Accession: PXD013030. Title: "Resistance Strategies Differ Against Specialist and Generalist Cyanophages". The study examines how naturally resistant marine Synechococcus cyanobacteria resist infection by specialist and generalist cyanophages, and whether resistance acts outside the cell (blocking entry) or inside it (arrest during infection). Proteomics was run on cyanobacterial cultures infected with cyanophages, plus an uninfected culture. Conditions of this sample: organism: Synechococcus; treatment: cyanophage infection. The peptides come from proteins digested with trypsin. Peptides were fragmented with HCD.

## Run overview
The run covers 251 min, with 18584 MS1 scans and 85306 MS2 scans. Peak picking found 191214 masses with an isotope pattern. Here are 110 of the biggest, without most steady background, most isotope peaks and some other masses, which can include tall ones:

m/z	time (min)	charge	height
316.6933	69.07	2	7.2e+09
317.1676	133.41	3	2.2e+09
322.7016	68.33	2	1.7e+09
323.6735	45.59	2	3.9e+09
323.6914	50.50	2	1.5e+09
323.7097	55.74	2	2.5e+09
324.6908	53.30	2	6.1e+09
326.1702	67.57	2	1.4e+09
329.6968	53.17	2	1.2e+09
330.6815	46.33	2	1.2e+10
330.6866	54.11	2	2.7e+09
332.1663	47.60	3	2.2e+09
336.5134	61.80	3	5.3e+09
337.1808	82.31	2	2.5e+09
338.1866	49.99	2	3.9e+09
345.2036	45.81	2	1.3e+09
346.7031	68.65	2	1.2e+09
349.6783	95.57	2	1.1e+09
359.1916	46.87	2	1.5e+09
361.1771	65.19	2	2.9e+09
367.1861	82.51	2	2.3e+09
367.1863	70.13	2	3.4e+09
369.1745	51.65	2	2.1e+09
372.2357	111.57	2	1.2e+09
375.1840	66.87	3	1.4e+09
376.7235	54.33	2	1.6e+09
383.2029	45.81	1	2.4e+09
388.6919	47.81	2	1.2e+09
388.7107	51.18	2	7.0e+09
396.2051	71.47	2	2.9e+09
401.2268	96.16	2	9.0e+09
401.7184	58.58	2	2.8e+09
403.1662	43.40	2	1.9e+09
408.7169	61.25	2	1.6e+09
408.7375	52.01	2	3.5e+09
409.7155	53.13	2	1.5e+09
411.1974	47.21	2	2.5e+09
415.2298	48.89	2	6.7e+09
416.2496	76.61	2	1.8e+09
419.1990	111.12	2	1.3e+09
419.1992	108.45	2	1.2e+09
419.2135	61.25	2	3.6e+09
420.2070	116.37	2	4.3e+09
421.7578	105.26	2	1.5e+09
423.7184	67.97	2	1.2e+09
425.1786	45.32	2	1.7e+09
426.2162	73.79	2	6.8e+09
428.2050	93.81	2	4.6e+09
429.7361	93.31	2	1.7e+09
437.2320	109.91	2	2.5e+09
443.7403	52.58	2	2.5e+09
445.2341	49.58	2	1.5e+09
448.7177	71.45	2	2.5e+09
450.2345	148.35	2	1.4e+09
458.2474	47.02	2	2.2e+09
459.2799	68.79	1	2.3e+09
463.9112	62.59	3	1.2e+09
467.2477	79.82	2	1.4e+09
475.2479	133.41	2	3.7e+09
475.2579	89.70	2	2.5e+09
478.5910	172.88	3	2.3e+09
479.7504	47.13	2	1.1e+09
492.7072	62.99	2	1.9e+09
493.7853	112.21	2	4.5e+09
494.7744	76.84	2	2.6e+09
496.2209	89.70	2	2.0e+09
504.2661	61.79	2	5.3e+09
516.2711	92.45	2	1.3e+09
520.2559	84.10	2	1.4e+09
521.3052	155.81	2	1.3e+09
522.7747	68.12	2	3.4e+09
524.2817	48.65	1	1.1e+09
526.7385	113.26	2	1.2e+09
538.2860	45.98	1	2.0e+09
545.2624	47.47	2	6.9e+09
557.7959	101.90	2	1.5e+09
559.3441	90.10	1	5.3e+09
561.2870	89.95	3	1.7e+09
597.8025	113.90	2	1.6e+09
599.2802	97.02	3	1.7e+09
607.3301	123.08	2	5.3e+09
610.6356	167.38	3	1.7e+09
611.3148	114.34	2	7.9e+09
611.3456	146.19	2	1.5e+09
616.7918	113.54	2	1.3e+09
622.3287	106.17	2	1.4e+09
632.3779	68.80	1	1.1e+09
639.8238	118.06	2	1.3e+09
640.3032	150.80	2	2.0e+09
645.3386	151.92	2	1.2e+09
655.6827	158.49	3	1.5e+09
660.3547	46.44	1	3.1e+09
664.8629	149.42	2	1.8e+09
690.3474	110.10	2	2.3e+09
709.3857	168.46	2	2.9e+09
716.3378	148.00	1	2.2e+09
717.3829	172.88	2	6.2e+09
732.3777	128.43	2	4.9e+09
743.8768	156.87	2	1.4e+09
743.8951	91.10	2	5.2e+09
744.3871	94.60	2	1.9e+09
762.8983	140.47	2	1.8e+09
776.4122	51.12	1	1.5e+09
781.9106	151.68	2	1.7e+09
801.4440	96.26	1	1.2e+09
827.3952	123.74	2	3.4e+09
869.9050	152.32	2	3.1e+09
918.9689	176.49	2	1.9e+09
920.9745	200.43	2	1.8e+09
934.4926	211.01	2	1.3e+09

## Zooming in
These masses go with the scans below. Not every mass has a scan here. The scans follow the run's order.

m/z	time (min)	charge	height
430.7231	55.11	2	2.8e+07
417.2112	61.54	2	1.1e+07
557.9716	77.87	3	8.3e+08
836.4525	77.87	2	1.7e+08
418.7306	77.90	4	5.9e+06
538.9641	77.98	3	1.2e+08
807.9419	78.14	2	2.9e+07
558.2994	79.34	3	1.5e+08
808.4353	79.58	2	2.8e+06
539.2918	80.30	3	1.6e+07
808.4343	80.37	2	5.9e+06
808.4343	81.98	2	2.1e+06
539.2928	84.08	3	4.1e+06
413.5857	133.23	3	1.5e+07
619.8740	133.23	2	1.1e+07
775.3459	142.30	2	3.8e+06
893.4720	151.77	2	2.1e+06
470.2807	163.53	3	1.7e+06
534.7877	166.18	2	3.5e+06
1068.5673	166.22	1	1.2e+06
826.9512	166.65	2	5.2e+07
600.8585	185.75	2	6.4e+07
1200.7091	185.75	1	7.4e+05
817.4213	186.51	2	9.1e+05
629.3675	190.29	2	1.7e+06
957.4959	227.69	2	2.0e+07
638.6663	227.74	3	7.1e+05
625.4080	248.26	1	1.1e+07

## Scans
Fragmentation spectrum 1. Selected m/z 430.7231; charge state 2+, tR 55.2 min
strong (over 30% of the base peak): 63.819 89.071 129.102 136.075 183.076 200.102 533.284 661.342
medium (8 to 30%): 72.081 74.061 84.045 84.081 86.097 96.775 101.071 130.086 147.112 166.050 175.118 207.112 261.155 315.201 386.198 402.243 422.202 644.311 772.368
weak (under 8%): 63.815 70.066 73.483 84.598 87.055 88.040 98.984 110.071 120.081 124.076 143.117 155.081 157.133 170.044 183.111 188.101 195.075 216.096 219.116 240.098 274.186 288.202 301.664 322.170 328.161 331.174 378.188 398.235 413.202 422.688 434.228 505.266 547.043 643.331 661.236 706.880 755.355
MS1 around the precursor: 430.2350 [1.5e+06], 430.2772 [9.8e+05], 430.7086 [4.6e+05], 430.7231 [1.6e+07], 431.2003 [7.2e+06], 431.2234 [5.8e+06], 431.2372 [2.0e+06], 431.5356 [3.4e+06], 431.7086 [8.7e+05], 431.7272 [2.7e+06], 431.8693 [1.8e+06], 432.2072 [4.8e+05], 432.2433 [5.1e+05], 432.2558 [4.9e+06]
Explained peaks: 72.081 [V immonium], 84.045 [Q-NH3 immonium], 101.071 [Q immonium], 175.118 [y_1], 183.076 [b_2-NH3], 200.102 [b_2], 274.186 [y_2], 328.161 [b_3], 331.174 [y_5++], 402.243 [y_3], 533.284 [y_4], 644.311 [y_5-NH3], 661.342 [y_5], 772.368 [y_6-NH3]
Best match: AQQMQVR
Confidence: 0.99

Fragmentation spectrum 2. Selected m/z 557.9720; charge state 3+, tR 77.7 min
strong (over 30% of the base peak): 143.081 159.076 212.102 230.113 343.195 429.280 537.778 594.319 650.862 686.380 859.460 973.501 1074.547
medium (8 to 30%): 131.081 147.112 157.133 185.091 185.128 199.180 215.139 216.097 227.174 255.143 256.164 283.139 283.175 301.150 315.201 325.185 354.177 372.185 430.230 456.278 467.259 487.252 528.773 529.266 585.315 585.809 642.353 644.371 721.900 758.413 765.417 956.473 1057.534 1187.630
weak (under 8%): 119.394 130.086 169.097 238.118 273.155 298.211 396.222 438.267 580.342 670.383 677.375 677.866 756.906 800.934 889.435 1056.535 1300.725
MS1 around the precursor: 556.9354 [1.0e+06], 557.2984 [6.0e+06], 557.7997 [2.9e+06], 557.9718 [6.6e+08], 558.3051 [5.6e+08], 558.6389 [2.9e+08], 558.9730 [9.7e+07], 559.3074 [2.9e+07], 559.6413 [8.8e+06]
Explained peaks: 130.086 [y_1-NH3], 131.081 [int. AS-CO], 143.081 [b_2], 147.112 [y_1], 157.133 [int. AL-CO], 159.076 [int. AS], 185.128 [int. AL], 199.180 [int. LI-CO], 212.102 [b_3-H2O], 215.139 [int. IT], 216.097 [int. TN], 227.174 [int. LI], 230.113 [b_3], 256.164 [int. AAL], 273.155 [a_4], 283.139 [b_4-H2O], 283.175 [int. PK[Carbamidomethyl]], 298.211 [int. ALI], 301.150 [b_4], 315.201 [y_2-NH3], 343.195 [int. SAAL], 354.177 [b_5-H2O], 372.185 [b_5], 429.280 [y_3], 430.230 [y_7++], 467.259 [b_6-H2O], 487.252 [y_8++], 528.773 [y_9-H2O++], 529.266 [y_9-NH3++], 537.778 [y_9++], 580.342 [b_7-H2O], 585.315 [y_10-H2O++], 585.809 [y_10-NH3++], 594.319 [y_10++], 642.353 [y_11-NH3++], 644.371 [y_5], 650.862 [y_11++], 677.375 [y_12-H2O++], 677.866 [y_12-NH3++], 686.380 [y_12++], 721.900 [y_13++], 756.906 [y_14-NH3++], 758.413 [y_6], 765.417 [y_14++], 800.934 [y_15++], 859.460 [y_7], 956.473 [y_8-NH3], 973.501 [y_8], 1056.535 [y_9-H2O], 1074.547 [y_9], 1187.630 [y_10], 1300.725 [y_11]
Best match: AASAALITNTNSQPK[Carbamidomethyl]K
Confidence: 0.75

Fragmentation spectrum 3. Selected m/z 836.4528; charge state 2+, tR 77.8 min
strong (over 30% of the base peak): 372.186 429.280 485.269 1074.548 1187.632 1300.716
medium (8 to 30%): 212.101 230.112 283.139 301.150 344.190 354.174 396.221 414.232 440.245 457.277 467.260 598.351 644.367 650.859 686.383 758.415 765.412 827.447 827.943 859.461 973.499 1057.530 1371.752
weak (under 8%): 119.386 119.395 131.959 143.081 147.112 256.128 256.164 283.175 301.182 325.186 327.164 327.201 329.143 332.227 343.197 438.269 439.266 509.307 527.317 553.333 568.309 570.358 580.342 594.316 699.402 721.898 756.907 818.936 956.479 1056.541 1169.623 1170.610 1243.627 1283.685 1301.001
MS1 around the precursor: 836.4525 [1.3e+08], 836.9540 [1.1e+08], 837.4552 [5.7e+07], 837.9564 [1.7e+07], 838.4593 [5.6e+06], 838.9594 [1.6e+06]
Explained peaks: 143.081 [b_2], 147.112 [y_1], 212.101 [b_3-H2O], 230.112 [b_3], 256.164 [int. AAL], 283.139 [b_4-H2O], 283.175 [int. PK[Carbamidomethyl]], 301.150 [b_4], 332.227 [y_2], 343.197 [int. SAAL], 344.190 [a_5], 354.174 [b_5-H2O], 372.186 [b_5], 429.280 [y_3], 457.277 [a_6], 467.260 [b_6-H2O], 485.269 [b_6], 570.358 [a_7], 580.342 [b_7-H2O], 594.316 [y_10++], 598.351 [b_7], 644.367 [y_5], 650.859 [y_11++], 686.383 [y_12++], 699.402 [b_8], 721.898 [y_13++], 756.907 [y_14-NH3++], 758.415 [y_6], 765.412 [y_14++], 827.447 [p-H2O++], 827.943 [p-NH3++], 859.461 [y_7], 956.479 [y_8-NH3], 973.499 [y_8], 1056.541 [y_9-H2O], 1057.530 [y_9-NH3], 1074.548 [y_9], 1169.623 [y_10-H2O], 1170.610 [y_10-NH3], 1187.632 [y_10], 1243.627 [b_13], 1283.685 [y_11-NH3], 1300.716 [y_11], 1371.752 [y_12]
Best match: AASAALITNTNSQPK[Carbamidomethyl]K
Confidence: 0.90

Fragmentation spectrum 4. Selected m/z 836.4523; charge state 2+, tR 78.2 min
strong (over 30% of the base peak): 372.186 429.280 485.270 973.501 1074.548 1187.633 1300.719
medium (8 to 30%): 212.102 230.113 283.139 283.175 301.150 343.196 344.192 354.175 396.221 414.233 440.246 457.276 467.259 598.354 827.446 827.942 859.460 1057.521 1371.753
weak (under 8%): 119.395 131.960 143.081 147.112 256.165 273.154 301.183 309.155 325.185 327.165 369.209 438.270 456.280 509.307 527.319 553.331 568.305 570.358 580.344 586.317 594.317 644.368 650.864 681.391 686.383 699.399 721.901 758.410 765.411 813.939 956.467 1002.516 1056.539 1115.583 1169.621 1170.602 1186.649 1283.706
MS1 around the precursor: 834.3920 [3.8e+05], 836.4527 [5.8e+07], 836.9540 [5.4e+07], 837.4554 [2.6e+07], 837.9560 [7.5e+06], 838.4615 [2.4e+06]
The same precursor as scan 3 and at about the same time. Shared peaks include scan 3's y_10, y_10++, y_11, y_11++, y_12, y_12++, y_13++ and y_14++.
Explained peaks: 143.081 [b_2], 147.112 [y_1], 212.102 [b_3-H2O], 230.113 [b_3], 256.165 [int. AAL], 273.154 [a_4], 283.139 [b_4-H2O], 283.175 [int. PK[Carbamidomethyl]], 301.150 [b_4], 343.196 [int. SAAL], 344.192 [a_5], 354.175 [b_5-H2O], 372.186 [b_5], 429.280 [y_3], 457.276 [a_6], 467.259 [b_6-H2O], 485.270 [b_6], 570.358 [a_7], 580.344 [b_7-H2O], 594.317 [y_10++], 598.354 [b_7], 644.368 [y_5], 650.864 [y_11++], 681.391 [b_8-H2O], 686.383 [y_12++], 699.399 [b_8], 721.901 [y_13++], 758.410 [y_6], 765.411 [y_14++], 827.446 [p-H2O++], 827.942 [p-NH3++], 859.460 [y_7], 956.467 [y_8-NH3], 973.501 [y_8], 1056.539 [y_9-H2O], 1057.521 [y_9-NH3], 1074.548 [y_9], 1169.621 [y_10-H2O], 1170.602 [y_10-NH3], 1187.633 [y_10], 1300.719 [y_11], 1371.753 [y_12]
Best match: AASAALITNTNSQPK[Carbamidomethyl]K
Confidence: 0.75

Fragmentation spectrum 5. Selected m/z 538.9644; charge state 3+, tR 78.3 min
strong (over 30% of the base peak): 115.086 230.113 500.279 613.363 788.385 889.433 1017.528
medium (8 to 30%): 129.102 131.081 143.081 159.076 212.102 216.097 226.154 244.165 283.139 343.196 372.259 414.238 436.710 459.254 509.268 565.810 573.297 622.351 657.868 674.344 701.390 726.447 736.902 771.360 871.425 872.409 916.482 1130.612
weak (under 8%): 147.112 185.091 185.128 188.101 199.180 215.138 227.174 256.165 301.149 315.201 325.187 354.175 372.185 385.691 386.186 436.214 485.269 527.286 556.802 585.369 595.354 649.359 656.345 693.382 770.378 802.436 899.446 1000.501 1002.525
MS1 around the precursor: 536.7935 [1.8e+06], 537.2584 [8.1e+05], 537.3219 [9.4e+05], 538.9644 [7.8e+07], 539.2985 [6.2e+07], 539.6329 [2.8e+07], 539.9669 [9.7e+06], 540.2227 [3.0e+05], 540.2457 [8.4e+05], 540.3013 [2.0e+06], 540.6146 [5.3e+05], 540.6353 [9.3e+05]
Relative to scan 3, this peptide measures about 57.02 Da lighter. Recurring here: scan 3's b_2, b_3, b_4, b_5, b_6 and y_1. Moved by the same mass: scan 3's y_3 to 372.259, y_6 to 701.390, y_7 to 802.436, y_8 to 916.482, y_9 to 1017.528.
Explained peaks: 115.086 [a_2], 129.102 [y_1-H2O], 143.081 [b_2], 147.112 [y_1], 212.102 [b_3-H2O], 230.113 [b_3], 256.165 [int. AAL], 283.139 [b_4-H2O], 301.149 [b_4], 343.196 [int. SAAL], 354.175 [b_5-H2O], 372.185 [b_5], 372.259 [y_3], 485.269 [b_6], 509.268 [y_9++], 556.802 [y_10-H2O++], 565.810 [y_10++], 622.351 [y_11++], 649.359 [y_12-NH3++], 657.868 [y_12++], 693.382 [y_13++], 701.390 [y_6], 736.902 [y_14++], 802.436 [y_7], 899.446 [y_8-NH3], 916.482 [y_8], 1000.501 [y_9-NH3], 1017.528 [y_9], 1130.612 [y_10]
Best match: AASAALITNTNSQPKK
Confidence: 0.95

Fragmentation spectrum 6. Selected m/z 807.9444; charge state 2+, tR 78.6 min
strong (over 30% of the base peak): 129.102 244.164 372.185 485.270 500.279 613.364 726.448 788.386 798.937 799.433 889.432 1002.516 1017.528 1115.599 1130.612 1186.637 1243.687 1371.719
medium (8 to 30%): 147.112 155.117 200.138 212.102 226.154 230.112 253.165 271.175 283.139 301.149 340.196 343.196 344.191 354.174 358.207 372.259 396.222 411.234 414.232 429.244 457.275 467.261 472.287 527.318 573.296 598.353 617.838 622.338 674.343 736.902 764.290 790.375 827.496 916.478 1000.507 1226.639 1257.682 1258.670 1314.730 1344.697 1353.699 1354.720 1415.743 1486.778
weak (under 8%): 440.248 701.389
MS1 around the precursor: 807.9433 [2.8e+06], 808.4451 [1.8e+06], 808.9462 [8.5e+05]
The same neutral mass as scan 5, in a different charge state and at about the same time. Shared peaks include scan 5's b_6, y_1, y_3, y_6, y_8, y_9, y_10 and y_14++.
Explained peaks: 129.102 [y_1-H2O], 147.112 [y_1], 212.102 [b_3-H2O], 230.112 [b_3], 283.139 [b_4-H2O], 301.149 [b_4], 343.196 [int. SAAL], 344.191 [a_5], 354.174 [b_5-H2O], 372.185 [b_5], 372.259 [y_3], 457.275 [a_6], 467.261 [b_6-H2O], 485.270 [b_6], 598.353 [b_7], 701.389 [y_6], 736.902 [y_14++], 798.937 [p-H2O++], 799.433 [p-NH3++], 916.478 [y_8], 1000.507 [y_9-NH3], 1017.528 [y_9], 1130.612 [y_10], 1243.687 [y_11], 1314.730 [y_12]
Best match: AASAALITNTNSQPKK
Confidence: 0.70
Other candidates: AASAALITNTNSQKPK (prob. 0.30)
The order of two neighbouring residues is in doubt.

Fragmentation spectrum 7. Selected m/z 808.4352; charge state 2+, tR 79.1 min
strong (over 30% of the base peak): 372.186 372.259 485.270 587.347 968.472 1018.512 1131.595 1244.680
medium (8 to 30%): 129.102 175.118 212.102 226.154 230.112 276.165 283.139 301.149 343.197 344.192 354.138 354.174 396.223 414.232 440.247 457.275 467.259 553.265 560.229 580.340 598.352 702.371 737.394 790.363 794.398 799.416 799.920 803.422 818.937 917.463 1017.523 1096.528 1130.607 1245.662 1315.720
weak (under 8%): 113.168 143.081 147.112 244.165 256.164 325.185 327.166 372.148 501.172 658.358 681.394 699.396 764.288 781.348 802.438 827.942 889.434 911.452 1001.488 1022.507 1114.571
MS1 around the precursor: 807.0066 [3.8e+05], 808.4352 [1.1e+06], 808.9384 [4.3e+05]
Against scan 5, this peptide measures about 0.98 Da heavier. Recurring here: that scan's b_2, b_3, b_4, b_5, b_6, y_1 and y_3. Shifted by that mass: scan 5's y_6 to 702.371, y_7 to 803.422, y_8 to 917.463, y_9 to 1018.512, y_10 to 1131.595.
Explained peaks: 129.102 [y_1-H2O], 143.081 [b_2], 147.112 [y_1], 212.102 [b_3-H2O], 226.154 [int. PK], 230.112 [b_3], 256.164 [int. AAL], 283.139 [b_4-H2O], 301.149 [b_4], 343.197 [int. SAAL], 344.192 [a_5], 354.174 [b_5-H2O], 372.186 [b_5], 372.259 [y_3], 457.275 [a_6], 467.259 [b_6-H2O], 485.270 [b_6], 580.340 [b_7-H2O], 587.347 [y_5], 598.352 [b_7], 658.358 [y_12++], 681.394 [b_8-H2O], 699.396 [b_8], 702.371 [y_6], 737.394 [y_14++], 799.920 [p-NH3++], 803.422 [y_7], 917.463 [y_8], 1001.488 [y_9-NH3], 1018.512 [y_9], 1114.571 [y_10-NH3], 1131.595 [y_10], 1244.680 [y_11], 1315.720 [y_12]
Best match: AASAALITNTN[Deamidated]SQPKK
Confidence: 0.98

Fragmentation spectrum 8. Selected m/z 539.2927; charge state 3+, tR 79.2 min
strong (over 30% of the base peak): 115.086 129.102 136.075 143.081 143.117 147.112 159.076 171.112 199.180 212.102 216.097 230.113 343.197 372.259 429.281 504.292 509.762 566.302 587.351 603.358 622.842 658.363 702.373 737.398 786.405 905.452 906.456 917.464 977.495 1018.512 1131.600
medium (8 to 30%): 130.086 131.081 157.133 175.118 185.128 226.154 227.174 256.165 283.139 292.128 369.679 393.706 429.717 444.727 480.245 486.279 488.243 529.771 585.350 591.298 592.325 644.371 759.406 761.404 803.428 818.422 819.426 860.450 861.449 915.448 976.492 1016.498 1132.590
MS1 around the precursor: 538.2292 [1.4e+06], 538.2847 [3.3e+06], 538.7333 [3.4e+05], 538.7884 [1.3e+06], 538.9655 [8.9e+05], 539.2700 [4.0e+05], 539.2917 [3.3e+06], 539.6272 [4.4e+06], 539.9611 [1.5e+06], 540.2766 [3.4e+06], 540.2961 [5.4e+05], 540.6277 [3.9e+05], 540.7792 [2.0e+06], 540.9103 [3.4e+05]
The same neutral mass as scan 7, at another charge and at about the same time. Shared peaks include scan 7's y_5, y_6, y_7, y_8, y_9, y_10, y_12++ and y_14++.
Explained peaks: 115.086 [a_2], 129.102 [y_1-H2O], 130.086 [y_1-NH3], 131.081 [int. AS-CO], 143.081 [b_2], 147.112 [y_1], 157.133 [int. AL-CO], 159.076 [int. AS], 185.128 [int. AL], 199.180 [int. LI-CO], 212.102 [b_3-H2O], 216.097 [int. TN], 226.154 [int. PK], 227.174 [int. LI], 230.113 [b_3], 256.165 [int. AAL], 283.139 [b_4-H2O], 343.197 [int. SAAL], 372.259 [y_3], 393.706 [y_7-NH3++], 509.762 [y_9++], 566.302 [y_10++], 587.351 [y_5], 622.842 [y_11++], 658.363 [y_12++], 702.373 [y_6], 737.398 [y_14++], 786.405 [y_7-NH3], 803.428 [y_7], 917.464 [y_8], 1018.512 [y_9], 1131.600 [y_10]
Best match: AASAALITNTN[Deamidated]SQPKK
Confidence: 0.98

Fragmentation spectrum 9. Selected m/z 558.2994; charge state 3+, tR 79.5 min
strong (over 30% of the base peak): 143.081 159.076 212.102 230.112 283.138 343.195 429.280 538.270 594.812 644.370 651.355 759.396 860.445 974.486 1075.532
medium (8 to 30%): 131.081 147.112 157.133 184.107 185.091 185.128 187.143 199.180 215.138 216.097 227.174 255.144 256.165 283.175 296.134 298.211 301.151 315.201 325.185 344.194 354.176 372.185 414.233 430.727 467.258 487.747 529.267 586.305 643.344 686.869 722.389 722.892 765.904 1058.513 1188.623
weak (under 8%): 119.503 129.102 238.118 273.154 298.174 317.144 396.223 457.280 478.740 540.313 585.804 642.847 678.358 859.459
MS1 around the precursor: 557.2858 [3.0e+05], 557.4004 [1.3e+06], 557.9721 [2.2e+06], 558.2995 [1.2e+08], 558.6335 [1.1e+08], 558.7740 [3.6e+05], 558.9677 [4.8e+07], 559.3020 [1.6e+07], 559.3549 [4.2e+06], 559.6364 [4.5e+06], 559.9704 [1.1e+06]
Compared with scan 3, this peptide measures about 0.99 Da heavier. Recurring here: that scan's b_2, b_3, b_4, b_5 and y_1. Shifted by that mass: scan 3's y_6 to 759.396, y_7 to 860.445, y_8 to 974.486, y_9 to 1075.532, y_10 to 1188.623.
Explained peaks: 129.102 [y_1-H2O], 131.081 [int. AS-CO], 143.081 [b_2], 147.112 [y_1], 157.133 [int. AL-CO], 159.076 [int. AS], 185.128 [int. AL], 187.143 [int. IT-CO], 199.180 [int. LI-CO], 212.102 [b_3-H2O], 215.138 [int. IT], 216.097 [int. TN], 227.174 [int. LI], 230.112 [b_3], 256.165 [int. AAL], 273.154 [a_4], 283.138 [b_4-H2O], 298.211 [int. ALI], 301.151 [b_4], 315.201 [y_2-H2O], 317.144 [int. TNT], 343.195 [int. SAAL], 344.194 [a_5], 354.176 [b_5-H2O], 372.185 [b_5], 430.727 [y_7++], 467.258 [b_6-H2O], 478.740 [y_8-H2O++], 487.747 [y_8++], 529.267 [y_9-H2O++], 538.270 [y_9++], 540.313 [y_4-H2O], 585.804 [y_10-H2O++], 586.305 [y_10-NH3++], 594.812 [y_10++], 642.847 [y_11-NH3++], 651.355 [y_11++], 678.358 [y_12-NH3++], 686.869 [y_12++], 722.389 [y_13++], 722.892 [y_13++ isotope], 759.396 [y_6], 765.904 [y_14++], 860.445 [y_7], 974.486 [y_8], 1058.513 [y_9-NH3], 1075.532 [y_9], 1188.623 [y_10]
Best match: AASAALITNTNSQPK[Carboxymethyl]K
Confidence: 0.75

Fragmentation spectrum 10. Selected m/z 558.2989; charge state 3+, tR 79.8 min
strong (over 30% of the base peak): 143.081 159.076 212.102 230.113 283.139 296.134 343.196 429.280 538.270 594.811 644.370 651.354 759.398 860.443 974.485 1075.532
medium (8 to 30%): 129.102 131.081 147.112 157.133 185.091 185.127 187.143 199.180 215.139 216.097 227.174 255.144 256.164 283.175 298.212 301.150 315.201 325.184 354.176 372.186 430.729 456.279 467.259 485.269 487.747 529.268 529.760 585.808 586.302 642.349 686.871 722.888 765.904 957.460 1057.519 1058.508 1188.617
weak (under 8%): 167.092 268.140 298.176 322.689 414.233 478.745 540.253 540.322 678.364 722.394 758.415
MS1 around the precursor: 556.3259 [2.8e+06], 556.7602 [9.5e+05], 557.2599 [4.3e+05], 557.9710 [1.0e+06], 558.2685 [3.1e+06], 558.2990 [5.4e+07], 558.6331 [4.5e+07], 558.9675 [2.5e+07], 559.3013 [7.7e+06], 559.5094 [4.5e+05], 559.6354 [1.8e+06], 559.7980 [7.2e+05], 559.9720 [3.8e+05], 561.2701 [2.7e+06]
Against scan 3, the neutral mass is about 0.98 Da heavier. Recurring here: that scan's b_2, b_3, b_4, b_5, b_6 and y_1. Moved by the same mass: scan 3's y_6 to 759.398, y_7 to 860.443, y_8 to 974.485, y_9 to 1075.532, y_10 to 1188.617.
Explained peaks: 129.102 [y_1-H2O], 131.081 [int. AS-CO], 143.081 [b_2], 147.112 [y_1], 157.133 [int. AL-CO], 159.076 [int. AS], 185.127 [int. AL], 187.143 [int. IT-CO], 199.180 [int. LI-CO], 212.102 [b_3-H2O], 215.139 [int. IT], 216.097 [int. TN], 227.174 [int. LI], 230.113 [b_3], 256.164 [int. AAL], 283.139 [b_4-H2O], 298.212 [int. ALI], 301.150 [b_4], 315.201 [y_2-H2O], 343.196 [int. SAAL], 354.176 [b_5-H2O], 372.186 [b_5], 430.729 [y_7++], 467.259 [b_6-H2O], 478.745 [y_8-H2O++], 485.269 [b_6], 487.747 [y_8++], 529.268 [y_9-H2O++], 529.760 [y_9-NH3++], 538.270 [y_9++], 585.808 [y_10-H2O++], 586.302 [y_10-NH3++], 594.811 [y_10++], 642.349 [y_11-H2O++], 651.354 [y_11++], 678.364 [y_12-NH3++], 686.871 [y_12++], 722.394 [y_13++], 759.398 [y_6], 765.904 [y_14++], 860.443 [y_7], 957.460 [y_8-NH3], 974.485 [y_8], 1057.519 [y_9-H2O], 1058.508 [y_9-NH3], 1075.532 [y_9], 1188.617 [y_10]
Best match: AASAALITNTNSQPK[Carboxymethyl]K
Confidence: 0.70

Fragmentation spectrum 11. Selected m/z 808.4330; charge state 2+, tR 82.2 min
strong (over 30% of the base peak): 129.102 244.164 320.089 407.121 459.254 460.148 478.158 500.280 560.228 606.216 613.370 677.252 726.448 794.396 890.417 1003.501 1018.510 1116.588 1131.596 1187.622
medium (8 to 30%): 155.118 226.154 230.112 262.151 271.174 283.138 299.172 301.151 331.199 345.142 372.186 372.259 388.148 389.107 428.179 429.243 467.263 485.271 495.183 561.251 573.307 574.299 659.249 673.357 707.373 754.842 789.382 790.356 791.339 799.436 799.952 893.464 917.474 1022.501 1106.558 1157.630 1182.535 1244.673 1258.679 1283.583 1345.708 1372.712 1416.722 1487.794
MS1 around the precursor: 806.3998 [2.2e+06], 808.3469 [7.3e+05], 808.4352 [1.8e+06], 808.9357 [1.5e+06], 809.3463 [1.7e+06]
Explained peaks: 129.102 [y_1-H2O], 230.112 [b_3], 283.138 [b_4-H2O], 301.151 [b_4], 372.186 [b_5], 372.259 [y_3], 467.263 [b_6-H2O], 485.271 [b_6], 799.436 [p-H2O++], 917.474 [y_8], 1018.510 [y_9], 1131.596 [y_10], 1244.673 [y_11]
Best match: AASAALITN[Deamidated]TNSQPKK
Confidence: 0.25
Other candidates: AASAALITNTN[Deamidated]SQPKK (prob. 0.25); AASAALITNTNSQ[Deamidated]PKK (prob. 0.20); AASAALITN[Deamidated]TNSQKPK (prob. 0.10)

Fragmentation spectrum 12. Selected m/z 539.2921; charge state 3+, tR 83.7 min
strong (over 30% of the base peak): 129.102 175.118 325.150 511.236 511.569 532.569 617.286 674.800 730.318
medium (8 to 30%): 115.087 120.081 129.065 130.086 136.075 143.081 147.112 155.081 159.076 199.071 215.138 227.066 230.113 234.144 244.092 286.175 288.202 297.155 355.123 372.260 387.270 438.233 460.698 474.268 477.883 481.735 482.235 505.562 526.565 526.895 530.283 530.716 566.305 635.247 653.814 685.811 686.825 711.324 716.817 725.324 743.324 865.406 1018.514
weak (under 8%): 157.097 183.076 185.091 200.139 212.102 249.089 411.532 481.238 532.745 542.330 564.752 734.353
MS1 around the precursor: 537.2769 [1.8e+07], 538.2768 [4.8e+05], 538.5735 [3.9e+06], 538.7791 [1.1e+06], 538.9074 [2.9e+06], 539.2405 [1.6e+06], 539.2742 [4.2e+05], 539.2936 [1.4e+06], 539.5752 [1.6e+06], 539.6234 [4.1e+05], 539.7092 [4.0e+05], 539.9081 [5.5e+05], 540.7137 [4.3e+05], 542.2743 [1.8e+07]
Explained peaks: 115.087 [a_2], 129.102 [y_1-H2O], 130.086 [y_1-NH3], 143.081 [b_2], 147.112 [y_1], 212.102 [b_3-H2O], 230.113 [b_3], 372.260 [y_3], 566.305 [y_10++], 1018.514 [y_9]
Best match: AASAALITN[Deamidated]TNSQPKK
Confidence: 0.35
Other candidates: AASAALITNTN[Deamidated]SQPKK (prob. 0.35); AASAALITNTNSQ[Deamidated]PKK (prob. 0.10)
Too few site-determining ions to place the modification firmly.

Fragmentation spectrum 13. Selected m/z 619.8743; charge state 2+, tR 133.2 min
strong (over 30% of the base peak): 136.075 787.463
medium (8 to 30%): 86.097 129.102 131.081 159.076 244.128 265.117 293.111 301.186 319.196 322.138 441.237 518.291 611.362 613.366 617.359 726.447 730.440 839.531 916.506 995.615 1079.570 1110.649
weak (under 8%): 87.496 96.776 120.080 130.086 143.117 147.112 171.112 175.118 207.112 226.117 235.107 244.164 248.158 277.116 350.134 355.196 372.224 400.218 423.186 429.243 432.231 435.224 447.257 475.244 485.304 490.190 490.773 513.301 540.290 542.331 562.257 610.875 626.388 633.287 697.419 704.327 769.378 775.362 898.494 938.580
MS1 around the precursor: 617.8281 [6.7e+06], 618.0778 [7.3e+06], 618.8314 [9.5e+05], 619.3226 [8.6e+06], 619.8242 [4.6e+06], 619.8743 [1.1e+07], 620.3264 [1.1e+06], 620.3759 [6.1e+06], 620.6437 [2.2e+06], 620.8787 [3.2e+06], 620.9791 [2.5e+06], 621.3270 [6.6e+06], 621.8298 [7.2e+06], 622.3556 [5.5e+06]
Explained peaks: 86.097 [L/I immonium], 129.102 [y_1-H2O], 130.086 [y_1-NH3], 147.112 [y_1], 226.117 [b_2-H2O], 244.128 [b_2], 244.164 [y_2], 301.186 [y_3], 372.224 [a_4], 400.218 [b_4], 429.243 [y_4], 485.304 [a_5], 513.301 [b_5], 542.331 [y_5], 610.875 [p-H2O++], 611.362 [p-NH3++], 613.366 [y_6], 626.388 [b_6], 697.419 [b_7], 726.447 [y_7], 839.531 [y_8], 995.615 [y_10], 1110.649 [y_11]
Best match: KDGVLLALQGPK
Confidence: 0.99

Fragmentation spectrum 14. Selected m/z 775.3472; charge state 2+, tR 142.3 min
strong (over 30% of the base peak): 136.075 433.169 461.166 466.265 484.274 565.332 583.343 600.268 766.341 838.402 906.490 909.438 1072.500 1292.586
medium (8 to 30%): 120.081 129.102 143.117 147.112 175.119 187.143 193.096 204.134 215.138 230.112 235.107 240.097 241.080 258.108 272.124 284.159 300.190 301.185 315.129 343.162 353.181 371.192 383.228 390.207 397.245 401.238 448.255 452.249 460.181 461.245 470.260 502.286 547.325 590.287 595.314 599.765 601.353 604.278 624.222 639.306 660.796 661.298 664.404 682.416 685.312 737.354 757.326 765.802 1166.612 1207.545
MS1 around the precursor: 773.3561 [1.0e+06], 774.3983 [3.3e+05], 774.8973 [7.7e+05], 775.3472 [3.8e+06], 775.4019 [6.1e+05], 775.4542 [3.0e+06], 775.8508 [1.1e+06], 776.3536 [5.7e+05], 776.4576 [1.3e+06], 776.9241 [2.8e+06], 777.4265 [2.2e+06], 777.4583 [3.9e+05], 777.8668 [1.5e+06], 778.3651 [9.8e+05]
Explained peaks: 120.081 [F immonium], 136.075 [Y immonium], 175.119 [y_1], 230.112 [a_2], 240.097 [b_2-H2O], 258.108 [b_2], 272.124 [int. EAA], 315.129 [b_3], 390.207 [y_4], 460.181 [b_4-H2O], 461.245 [y_5], 590.287 [y_6], 737.354 [y_7], 766.341 [p-H2O++], 838.402 [y_8], 909.438 [y_9], 1072.500 [y_10], 1292.586 [y_12]
Best match: AE[Carbamidomethyl]GYYATFEAAGSR
Confidence: 0.55
Other candidates: [Carbamidomethyl]-AEGYYATFEAAGSR (prob. 0.10)
Too few site-determining ions to place the modification firmly.

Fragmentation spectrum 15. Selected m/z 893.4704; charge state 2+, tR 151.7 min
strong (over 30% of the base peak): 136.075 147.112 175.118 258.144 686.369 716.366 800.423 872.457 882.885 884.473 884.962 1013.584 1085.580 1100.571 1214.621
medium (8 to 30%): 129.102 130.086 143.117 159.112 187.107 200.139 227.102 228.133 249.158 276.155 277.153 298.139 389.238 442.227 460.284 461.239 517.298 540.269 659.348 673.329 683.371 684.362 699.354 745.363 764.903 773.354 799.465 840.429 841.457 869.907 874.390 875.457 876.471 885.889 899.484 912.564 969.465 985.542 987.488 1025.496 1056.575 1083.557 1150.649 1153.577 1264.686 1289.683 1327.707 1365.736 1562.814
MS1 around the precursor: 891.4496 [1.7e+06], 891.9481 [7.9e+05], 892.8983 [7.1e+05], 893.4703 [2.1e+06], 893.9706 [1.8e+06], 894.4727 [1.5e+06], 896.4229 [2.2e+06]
Explained peaks: 129.102 [y_1-H2O], 130.086 [y_1-NH3], 136.075 [Y immonium], 147.112 [y_1], 159.112 [a_2], 187.107 [b_2], 227.102 [int. PE], 258.144 [b_3], 276.155 [y_2], 298.139 [int. PEA], 389.238 [y_3], 540.269 [int. PEALE], 683.371 [y_12++], 686.369 [y_6], 699.354 [b_13++], 745.363 [a_7], 764.903 [y_13++], 773.354 [b_7], 800.423 [y_14++], 884.473 [p-H2O++], 884.962 [p-NH3++], 987.488 [b_9], 1013.584 [y_9], 1100.571 [b_10], 1150.649 [y_10], 1264.686 [y_11], 1365.736 [y_12]
Best match: SVAYTNHTLLPEALEK
Confidence: 0.99

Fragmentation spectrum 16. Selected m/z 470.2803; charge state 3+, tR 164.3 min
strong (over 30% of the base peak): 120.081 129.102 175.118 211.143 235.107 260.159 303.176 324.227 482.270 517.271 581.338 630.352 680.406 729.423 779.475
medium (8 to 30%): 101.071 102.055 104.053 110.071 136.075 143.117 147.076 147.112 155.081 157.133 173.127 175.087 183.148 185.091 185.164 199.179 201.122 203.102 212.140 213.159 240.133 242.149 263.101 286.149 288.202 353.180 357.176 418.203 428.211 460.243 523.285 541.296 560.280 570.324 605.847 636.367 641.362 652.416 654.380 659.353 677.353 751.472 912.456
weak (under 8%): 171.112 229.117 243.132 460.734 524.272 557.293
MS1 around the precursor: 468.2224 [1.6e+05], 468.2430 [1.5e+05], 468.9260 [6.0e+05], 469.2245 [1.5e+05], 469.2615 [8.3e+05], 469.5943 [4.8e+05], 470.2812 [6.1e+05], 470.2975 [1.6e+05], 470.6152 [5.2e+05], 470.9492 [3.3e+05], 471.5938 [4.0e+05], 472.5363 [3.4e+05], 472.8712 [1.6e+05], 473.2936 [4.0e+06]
Explained peaks: 101.071 [Q immonium], 175.118 [y_1], 183.148 [int. IP-CO], 185.164 [int. VL-CO], 211.143 [int. IP], 213.159 [int. VL], 286.149 [y_2-NH3], 303.176 [y_2], 418.203 [y_3], 482.270 [b_4], 517.271 [y_4], 570.324 [y_10++], 581.338 [b_5], 630.352 [y_5], 652.416 [a_6], 680.406 [b_6], 729.423 [y_6], 779.475 [b_7]
Best match: RIPDVVVLVDQR
Confidence: 0.70
Other candidates: RLPDVVVLVDQR (prob. 0.30)
Mass alone cannot separate the I and L versions.

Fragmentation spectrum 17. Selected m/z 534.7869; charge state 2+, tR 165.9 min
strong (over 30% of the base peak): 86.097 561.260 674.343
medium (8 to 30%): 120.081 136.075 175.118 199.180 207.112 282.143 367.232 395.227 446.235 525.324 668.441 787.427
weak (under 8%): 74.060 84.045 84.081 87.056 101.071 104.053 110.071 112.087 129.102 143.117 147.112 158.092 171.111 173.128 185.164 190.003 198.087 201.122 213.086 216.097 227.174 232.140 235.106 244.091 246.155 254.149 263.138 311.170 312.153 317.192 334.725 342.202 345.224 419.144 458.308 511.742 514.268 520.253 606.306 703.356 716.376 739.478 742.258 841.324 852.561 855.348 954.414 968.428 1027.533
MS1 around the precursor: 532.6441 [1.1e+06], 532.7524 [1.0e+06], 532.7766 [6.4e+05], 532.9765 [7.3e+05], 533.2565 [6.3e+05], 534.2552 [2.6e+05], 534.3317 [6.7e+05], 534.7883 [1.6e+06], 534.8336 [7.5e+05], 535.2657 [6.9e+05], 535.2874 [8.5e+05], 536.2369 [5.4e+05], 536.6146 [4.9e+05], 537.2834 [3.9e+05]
Explained peaks: 84.045 [a_1], 86.097 [L/I immonium], 101.071 [Q immonium], 112.087 [R-NH3 immonium], 143.117 [int. AV-CO], 158.092 [y_1-NH3], 171.111 [int. AV], 175.118 [y_1], 199.180 [int. LL-CO], 227.174 [int. LL], 246.155 [y_2], 254.149 [a_3], 282.143 [b_3], 317.192 [y_3], 342.202 [int. LLD], 367.232 [a_4], 395.227 [b_4], 446.235 [y_4], 561.260 [y_5], 606.306 [b_6-NH3], 674.343 [y_6], 787.427 [y_7]
Best match: [Gln->pyro-Glu]-QAVLLDEAAR
Confidence: 0.99

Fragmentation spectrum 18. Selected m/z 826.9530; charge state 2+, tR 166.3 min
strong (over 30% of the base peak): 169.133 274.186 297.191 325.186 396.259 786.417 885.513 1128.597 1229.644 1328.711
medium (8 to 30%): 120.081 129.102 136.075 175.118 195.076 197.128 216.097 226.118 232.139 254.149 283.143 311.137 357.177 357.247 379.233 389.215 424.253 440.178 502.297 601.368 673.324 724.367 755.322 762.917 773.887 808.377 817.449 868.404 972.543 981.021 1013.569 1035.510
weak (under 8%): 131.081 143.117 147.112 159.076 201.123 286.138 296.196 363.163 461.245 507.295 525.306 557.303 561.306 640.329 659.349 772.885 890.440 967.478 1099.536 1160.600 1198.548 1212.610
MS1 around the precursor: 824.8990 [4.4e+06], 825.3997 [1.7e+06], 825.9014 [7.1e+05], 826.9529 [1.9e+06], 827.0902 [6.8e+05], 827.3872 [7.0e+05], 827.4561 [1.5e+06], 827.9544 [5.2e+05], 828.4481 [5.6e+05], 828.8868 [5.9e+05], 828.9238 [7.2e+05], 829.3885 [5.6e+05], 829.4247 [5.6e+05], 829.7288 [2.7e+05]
Explained peaks: 169.133 [int. PV-CO], 175.118 [y_1], 197.128 [int. PV], 201.123 [int. VT], 226.118 [b_3], 254.149 [int. GPV], 274.186 [y_2], 296.196 [int. PVV], 297.191 [a_4], 325.186 [b_4], 389.215 [y_3], 396.259 [a_5], 424.253 [b_5], 502.297 [y_4], 525.306 [b_6], 601.368 [y_5], 640.329 [b_7], 762.917 [y_14++], 808.377 [b_9-NH3], 885.513 [y_8], 1013.569 [y_9], 1035.510 [b_11-NH3], 1128.597 [y_10], 1212.610 [y_11-NH3], 1229.644 [y_11], 1328.711 [y_12]
Best match: AGPVVTDQGNLVLDVR
Confidence: 0.99

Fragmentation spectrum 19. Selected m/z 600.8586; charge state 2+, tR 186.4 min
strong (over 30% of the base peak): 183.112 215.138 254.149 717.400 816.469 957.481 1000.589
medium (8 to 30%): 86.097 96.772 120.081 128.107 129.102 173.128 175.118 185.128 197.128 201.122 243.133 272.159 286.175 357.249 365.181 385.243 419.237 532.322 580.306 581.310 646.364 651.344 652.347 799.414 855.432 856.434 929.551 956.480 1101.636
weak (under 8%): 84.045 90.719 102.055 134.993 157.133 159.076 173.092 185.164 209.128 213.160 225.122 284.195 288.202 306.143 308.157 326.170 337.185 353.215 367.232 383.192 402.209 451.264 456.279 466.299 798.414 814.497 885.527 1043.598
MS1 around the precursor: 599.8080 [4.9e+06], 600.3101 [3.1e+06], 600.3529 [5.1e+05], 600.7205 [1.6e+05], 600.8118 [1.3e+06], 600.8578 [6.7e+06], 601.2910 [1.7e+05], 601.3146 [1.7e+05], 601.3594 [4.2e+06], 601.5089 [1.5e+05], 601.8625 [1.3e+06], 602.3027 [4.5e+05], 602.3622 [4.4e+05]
Explained peaks: 86.097 [L/I immonium], 120.081 [F immonium], 157.133 [int. AL-CO], 173.092 [int. TA], 173.128 [a_2], 175.118 [y_1], 183.112 [b_2-H2O], 185.128 [int. AL], 185.164 [int. LV-CO], 201.122 [b_2], 213.160 [int. LV], 254.149 [b_3-H2O], 272.159 [b_3], 284.195 [int. ALV], 286.175 [int. TAL], 357.249 [a_4], 367.232 [b_4-H2O], 385.243 [b_4], 402.209 [y_3-NH3], 419.237 [y_3], 466.299 [b_5-H2O], 532.322 [y_4], 646.364 [y_5], 717.400 [y_6], 816.469 [y_7], 929.551 [y_8], 1000.589 [y_9], 1101.636 [y_10]
Best match: VTALVANLPFR
Confidence: 0.99

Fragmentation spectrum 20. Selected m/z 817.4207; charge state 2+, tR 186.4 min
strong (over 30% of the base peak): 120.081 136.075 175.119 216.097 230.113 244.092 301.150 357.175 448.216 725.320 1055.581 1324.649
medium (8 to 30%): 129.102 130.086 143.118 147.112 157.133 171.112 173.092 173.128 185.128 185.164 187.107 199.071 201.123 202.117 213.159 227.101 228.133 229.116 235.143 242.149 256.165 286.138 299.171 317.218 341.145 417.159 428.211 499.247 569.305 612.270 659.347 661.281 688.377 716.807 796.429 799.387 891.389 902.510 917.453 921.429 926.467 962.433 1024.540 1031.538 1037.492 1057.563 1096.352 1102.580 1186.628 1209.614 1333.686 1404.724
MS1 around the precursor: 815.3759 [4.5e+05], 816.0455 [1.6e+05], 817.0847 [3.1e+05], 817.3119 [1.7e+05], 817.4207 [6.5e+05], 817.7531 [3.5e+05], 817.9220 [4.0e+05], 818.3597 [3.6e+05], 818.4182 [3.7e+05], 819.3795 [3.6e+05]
Explained peaks: 120.081 [F immonium], 175.119 [y_1], 202.117 [a_2], 230.113 [b_2], 301.150 [b_3], 357.175 [int. QEV], 448.216 [b_4], 917.453 [b_8], 1055.581 [y_9], 1186.628 [y_10], 1333.686 [y_11], 1404.724 [y_12]
Best match: [Carbamidomethyl]-TAAFMPLQEVSINR
Confidence: 0.25

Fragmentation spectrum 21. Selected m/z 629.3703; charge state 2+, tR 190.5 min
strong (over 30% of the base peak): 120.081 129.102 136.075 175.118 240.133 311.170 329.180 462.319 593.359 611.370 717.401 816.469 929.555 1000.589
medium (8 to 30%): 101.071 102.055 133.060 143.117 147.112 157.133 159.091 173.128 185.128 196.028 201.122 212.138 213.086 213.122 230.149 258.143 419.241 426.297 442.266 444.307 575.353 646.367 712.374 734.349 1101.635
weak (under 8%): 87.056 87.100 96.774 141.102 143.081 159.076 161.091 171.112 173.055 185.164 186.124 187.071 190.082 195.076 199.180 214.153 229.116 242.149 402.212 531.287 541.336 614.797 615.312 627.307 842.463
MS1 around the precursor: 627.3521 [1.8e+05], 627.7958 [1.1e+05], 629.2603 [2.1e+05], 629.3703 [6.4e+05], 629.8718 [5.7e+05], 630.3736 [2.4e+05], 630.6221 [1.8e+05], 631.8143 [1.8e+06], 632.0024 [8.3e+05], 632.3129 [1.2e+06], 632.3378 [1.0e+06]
Relative to scan 19, the neutral mass is about 57.02 Da heavier. Shared peaks include scan 19's y_1, y_3, y_5, y_6, y_7, y_8, y_9 and y_10. Shifted by that mass: scan 19's b_2 to 258.143, b_3 to 329.180, b_4 to 442.266.
Explained peaks: 87.056 [N immonium], 120.081 [F immonium], 129.102 [a_1], 143.117 [int. VA-CO], 157.133 [int. AL-CO], 171.112 [int. VA], 175.118 [y_1], 185.128 [int. AL], 230.149 [a_2], 240.133 [b_2-H2O], 258.143 [b_2], 311.170 [b_3-H2O], 329.180 [b_3], 402.212 [y_3-NH3], 419.241 [y_3], 442.266 [b_4], 541.336 [b_5], 646.367 [y_5], 717.401 [y_6], 816.469 [y_7], 929.555 [y_8], 1000.589 [y_9], 1101.635 [y_10]
Best match: [Carbamidomethyl]-VTALVANLPFR
Confidence: 0.85

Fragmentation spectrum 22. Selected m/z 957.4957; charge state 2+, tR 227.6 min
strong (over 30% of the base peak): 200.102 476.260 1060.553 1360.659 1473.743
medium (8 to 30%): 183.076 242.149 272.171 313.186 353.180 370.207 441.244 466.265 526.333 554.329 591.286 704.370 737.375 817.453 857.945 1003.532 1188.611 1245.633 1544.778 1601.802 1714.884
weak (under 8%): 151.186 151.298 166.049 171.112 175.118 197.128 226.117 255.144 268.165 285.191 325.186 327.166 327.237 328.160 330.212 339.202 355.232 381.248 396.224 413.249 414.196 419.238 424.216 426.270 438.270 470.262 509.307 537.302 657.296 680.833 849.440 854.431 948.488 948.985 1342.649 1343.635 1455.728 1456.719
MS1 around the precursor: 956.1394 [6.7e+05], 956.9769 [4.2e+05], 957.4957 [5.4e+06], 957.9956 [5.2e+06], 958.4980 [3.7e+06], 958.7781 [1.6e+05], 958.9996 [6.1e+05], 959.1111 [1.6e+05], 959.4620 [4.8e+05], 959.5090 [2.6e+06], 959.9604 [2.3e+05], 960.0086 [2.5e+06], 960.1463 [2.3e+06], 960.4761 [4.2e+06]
Explained peaks: 171.112 [int. LG], 175.118 [y_1], 183.076 [b_2-NH3], 200.102 [b_2], 242.149 [int. QL], 255.144 [y_2-NH3], 272.171 [y_2], 285.191 [a_3], 313.186 [b_3], 353.180 [b_4-NH3], 355.232 [int. LGAL], 370.207 [b_4], 413.249 [a_5], 414.196 [int. LN[Deamidated]GQ], 419.238 [y_3], 424.216 [b_5-NH3], 441.244 [b_5], 476.260 [y_4], 526.333 [a_6], 537.302 [b_6-NH3], 554.329 [b_6], 591.286 [y_5], 680.833 [y_12++], 704.370 [y_6], 737.375 [y_13++], 817.453 [y_7], 849.440 [y_16-NH3++], 854.431 [b_9], 857.945 [y_16++], 948.488 [p-H2O++], 948.985 [p-NH3++], 1003.532 [y_8], 1060.553 [y_9], 1188.611 [y_10], 1245.633 [y_11], 1342.649 [y_12-H2O], 1343.635 [y_12-NH3], 1360.659 [y_12], 1455.728 [y_13-H2O], 1456.719 [y_13-NH3], 1473.743 [y_13], 1544.778 [y_14], 1601.802 [y_15], 1714.884 [y_16]
Best match: AQLGALN[Deamidated]GQGWLLDGFPR
Confidence: 0.99

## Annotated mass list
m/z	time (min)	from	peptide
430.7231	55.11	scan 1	AQQMQVR
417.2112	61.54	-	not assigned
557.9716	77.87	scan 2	AASAALITNTNSQPK[Carbamidomethyl]K (uncertain)
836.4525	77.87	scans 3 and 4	AASAALITNTNSQPK[Carbamidomethyl]K
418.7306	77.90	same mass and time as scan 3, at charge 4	AASAALITNTNSQPK[Carbamidomethyl]K
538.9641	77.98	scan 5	AASAALITNTNSQPKK
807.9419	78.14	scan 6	AASAALITNTNSQPKK (uncertain)
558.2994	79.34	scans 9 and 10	AASAALITNTNSQPK[Carboxymethyl]K (uncertain)
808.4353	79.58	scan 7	AASAALITNTN[Deamidated]SQPKK
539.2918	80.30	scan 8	AASAALITNTN[Deamidated]SQPKK
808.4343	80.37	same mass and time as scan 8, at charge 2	AASAALITNTN[Deamidated]SQPKK
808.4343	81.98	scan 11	AASAALITN[Deamidated]TNSQPKK (only a guess)
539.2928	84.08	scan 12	AASAALITN[Deamidated]TNSQPKK (only a guess)
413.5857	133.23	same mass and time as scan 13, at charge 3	KDGVLLALQGPK
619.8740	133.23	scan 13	KDGVLLALQGPK
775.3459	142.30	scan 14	AE[Carbamidomethyl]GYYATFEAAGSR (uncertain)
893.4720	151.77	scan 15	SVAYTNHTLLPEALEK
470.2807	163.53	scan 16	RIPDVVVLVDQR (I or L uncertain)
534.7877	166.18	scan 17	[Gln->pyro-Glu]-QAVLLDEAAR
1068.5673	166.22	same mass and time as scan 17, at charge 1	[Gln->pyro-Glu]-QAVLLDEAAR
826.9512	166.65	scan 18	AGPVVTDQGNLVLDVR
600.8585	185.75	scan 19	VTALVANLPFR
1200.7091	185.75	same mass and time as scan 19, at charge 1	VTALVANLPFR
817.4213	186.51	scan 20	[Carbamidomethyl]-TAAFMPLQEVSINR (only a guess)
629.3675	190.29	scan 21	[Carbamidomethyl]-VTALVANLPFR
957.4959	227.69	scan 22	AQLGALN[Deamidated]GQGWLLDGFPR
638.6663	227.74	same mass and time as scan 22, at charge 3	AQLGALN[Deamidated]GQGWLLDGFPR
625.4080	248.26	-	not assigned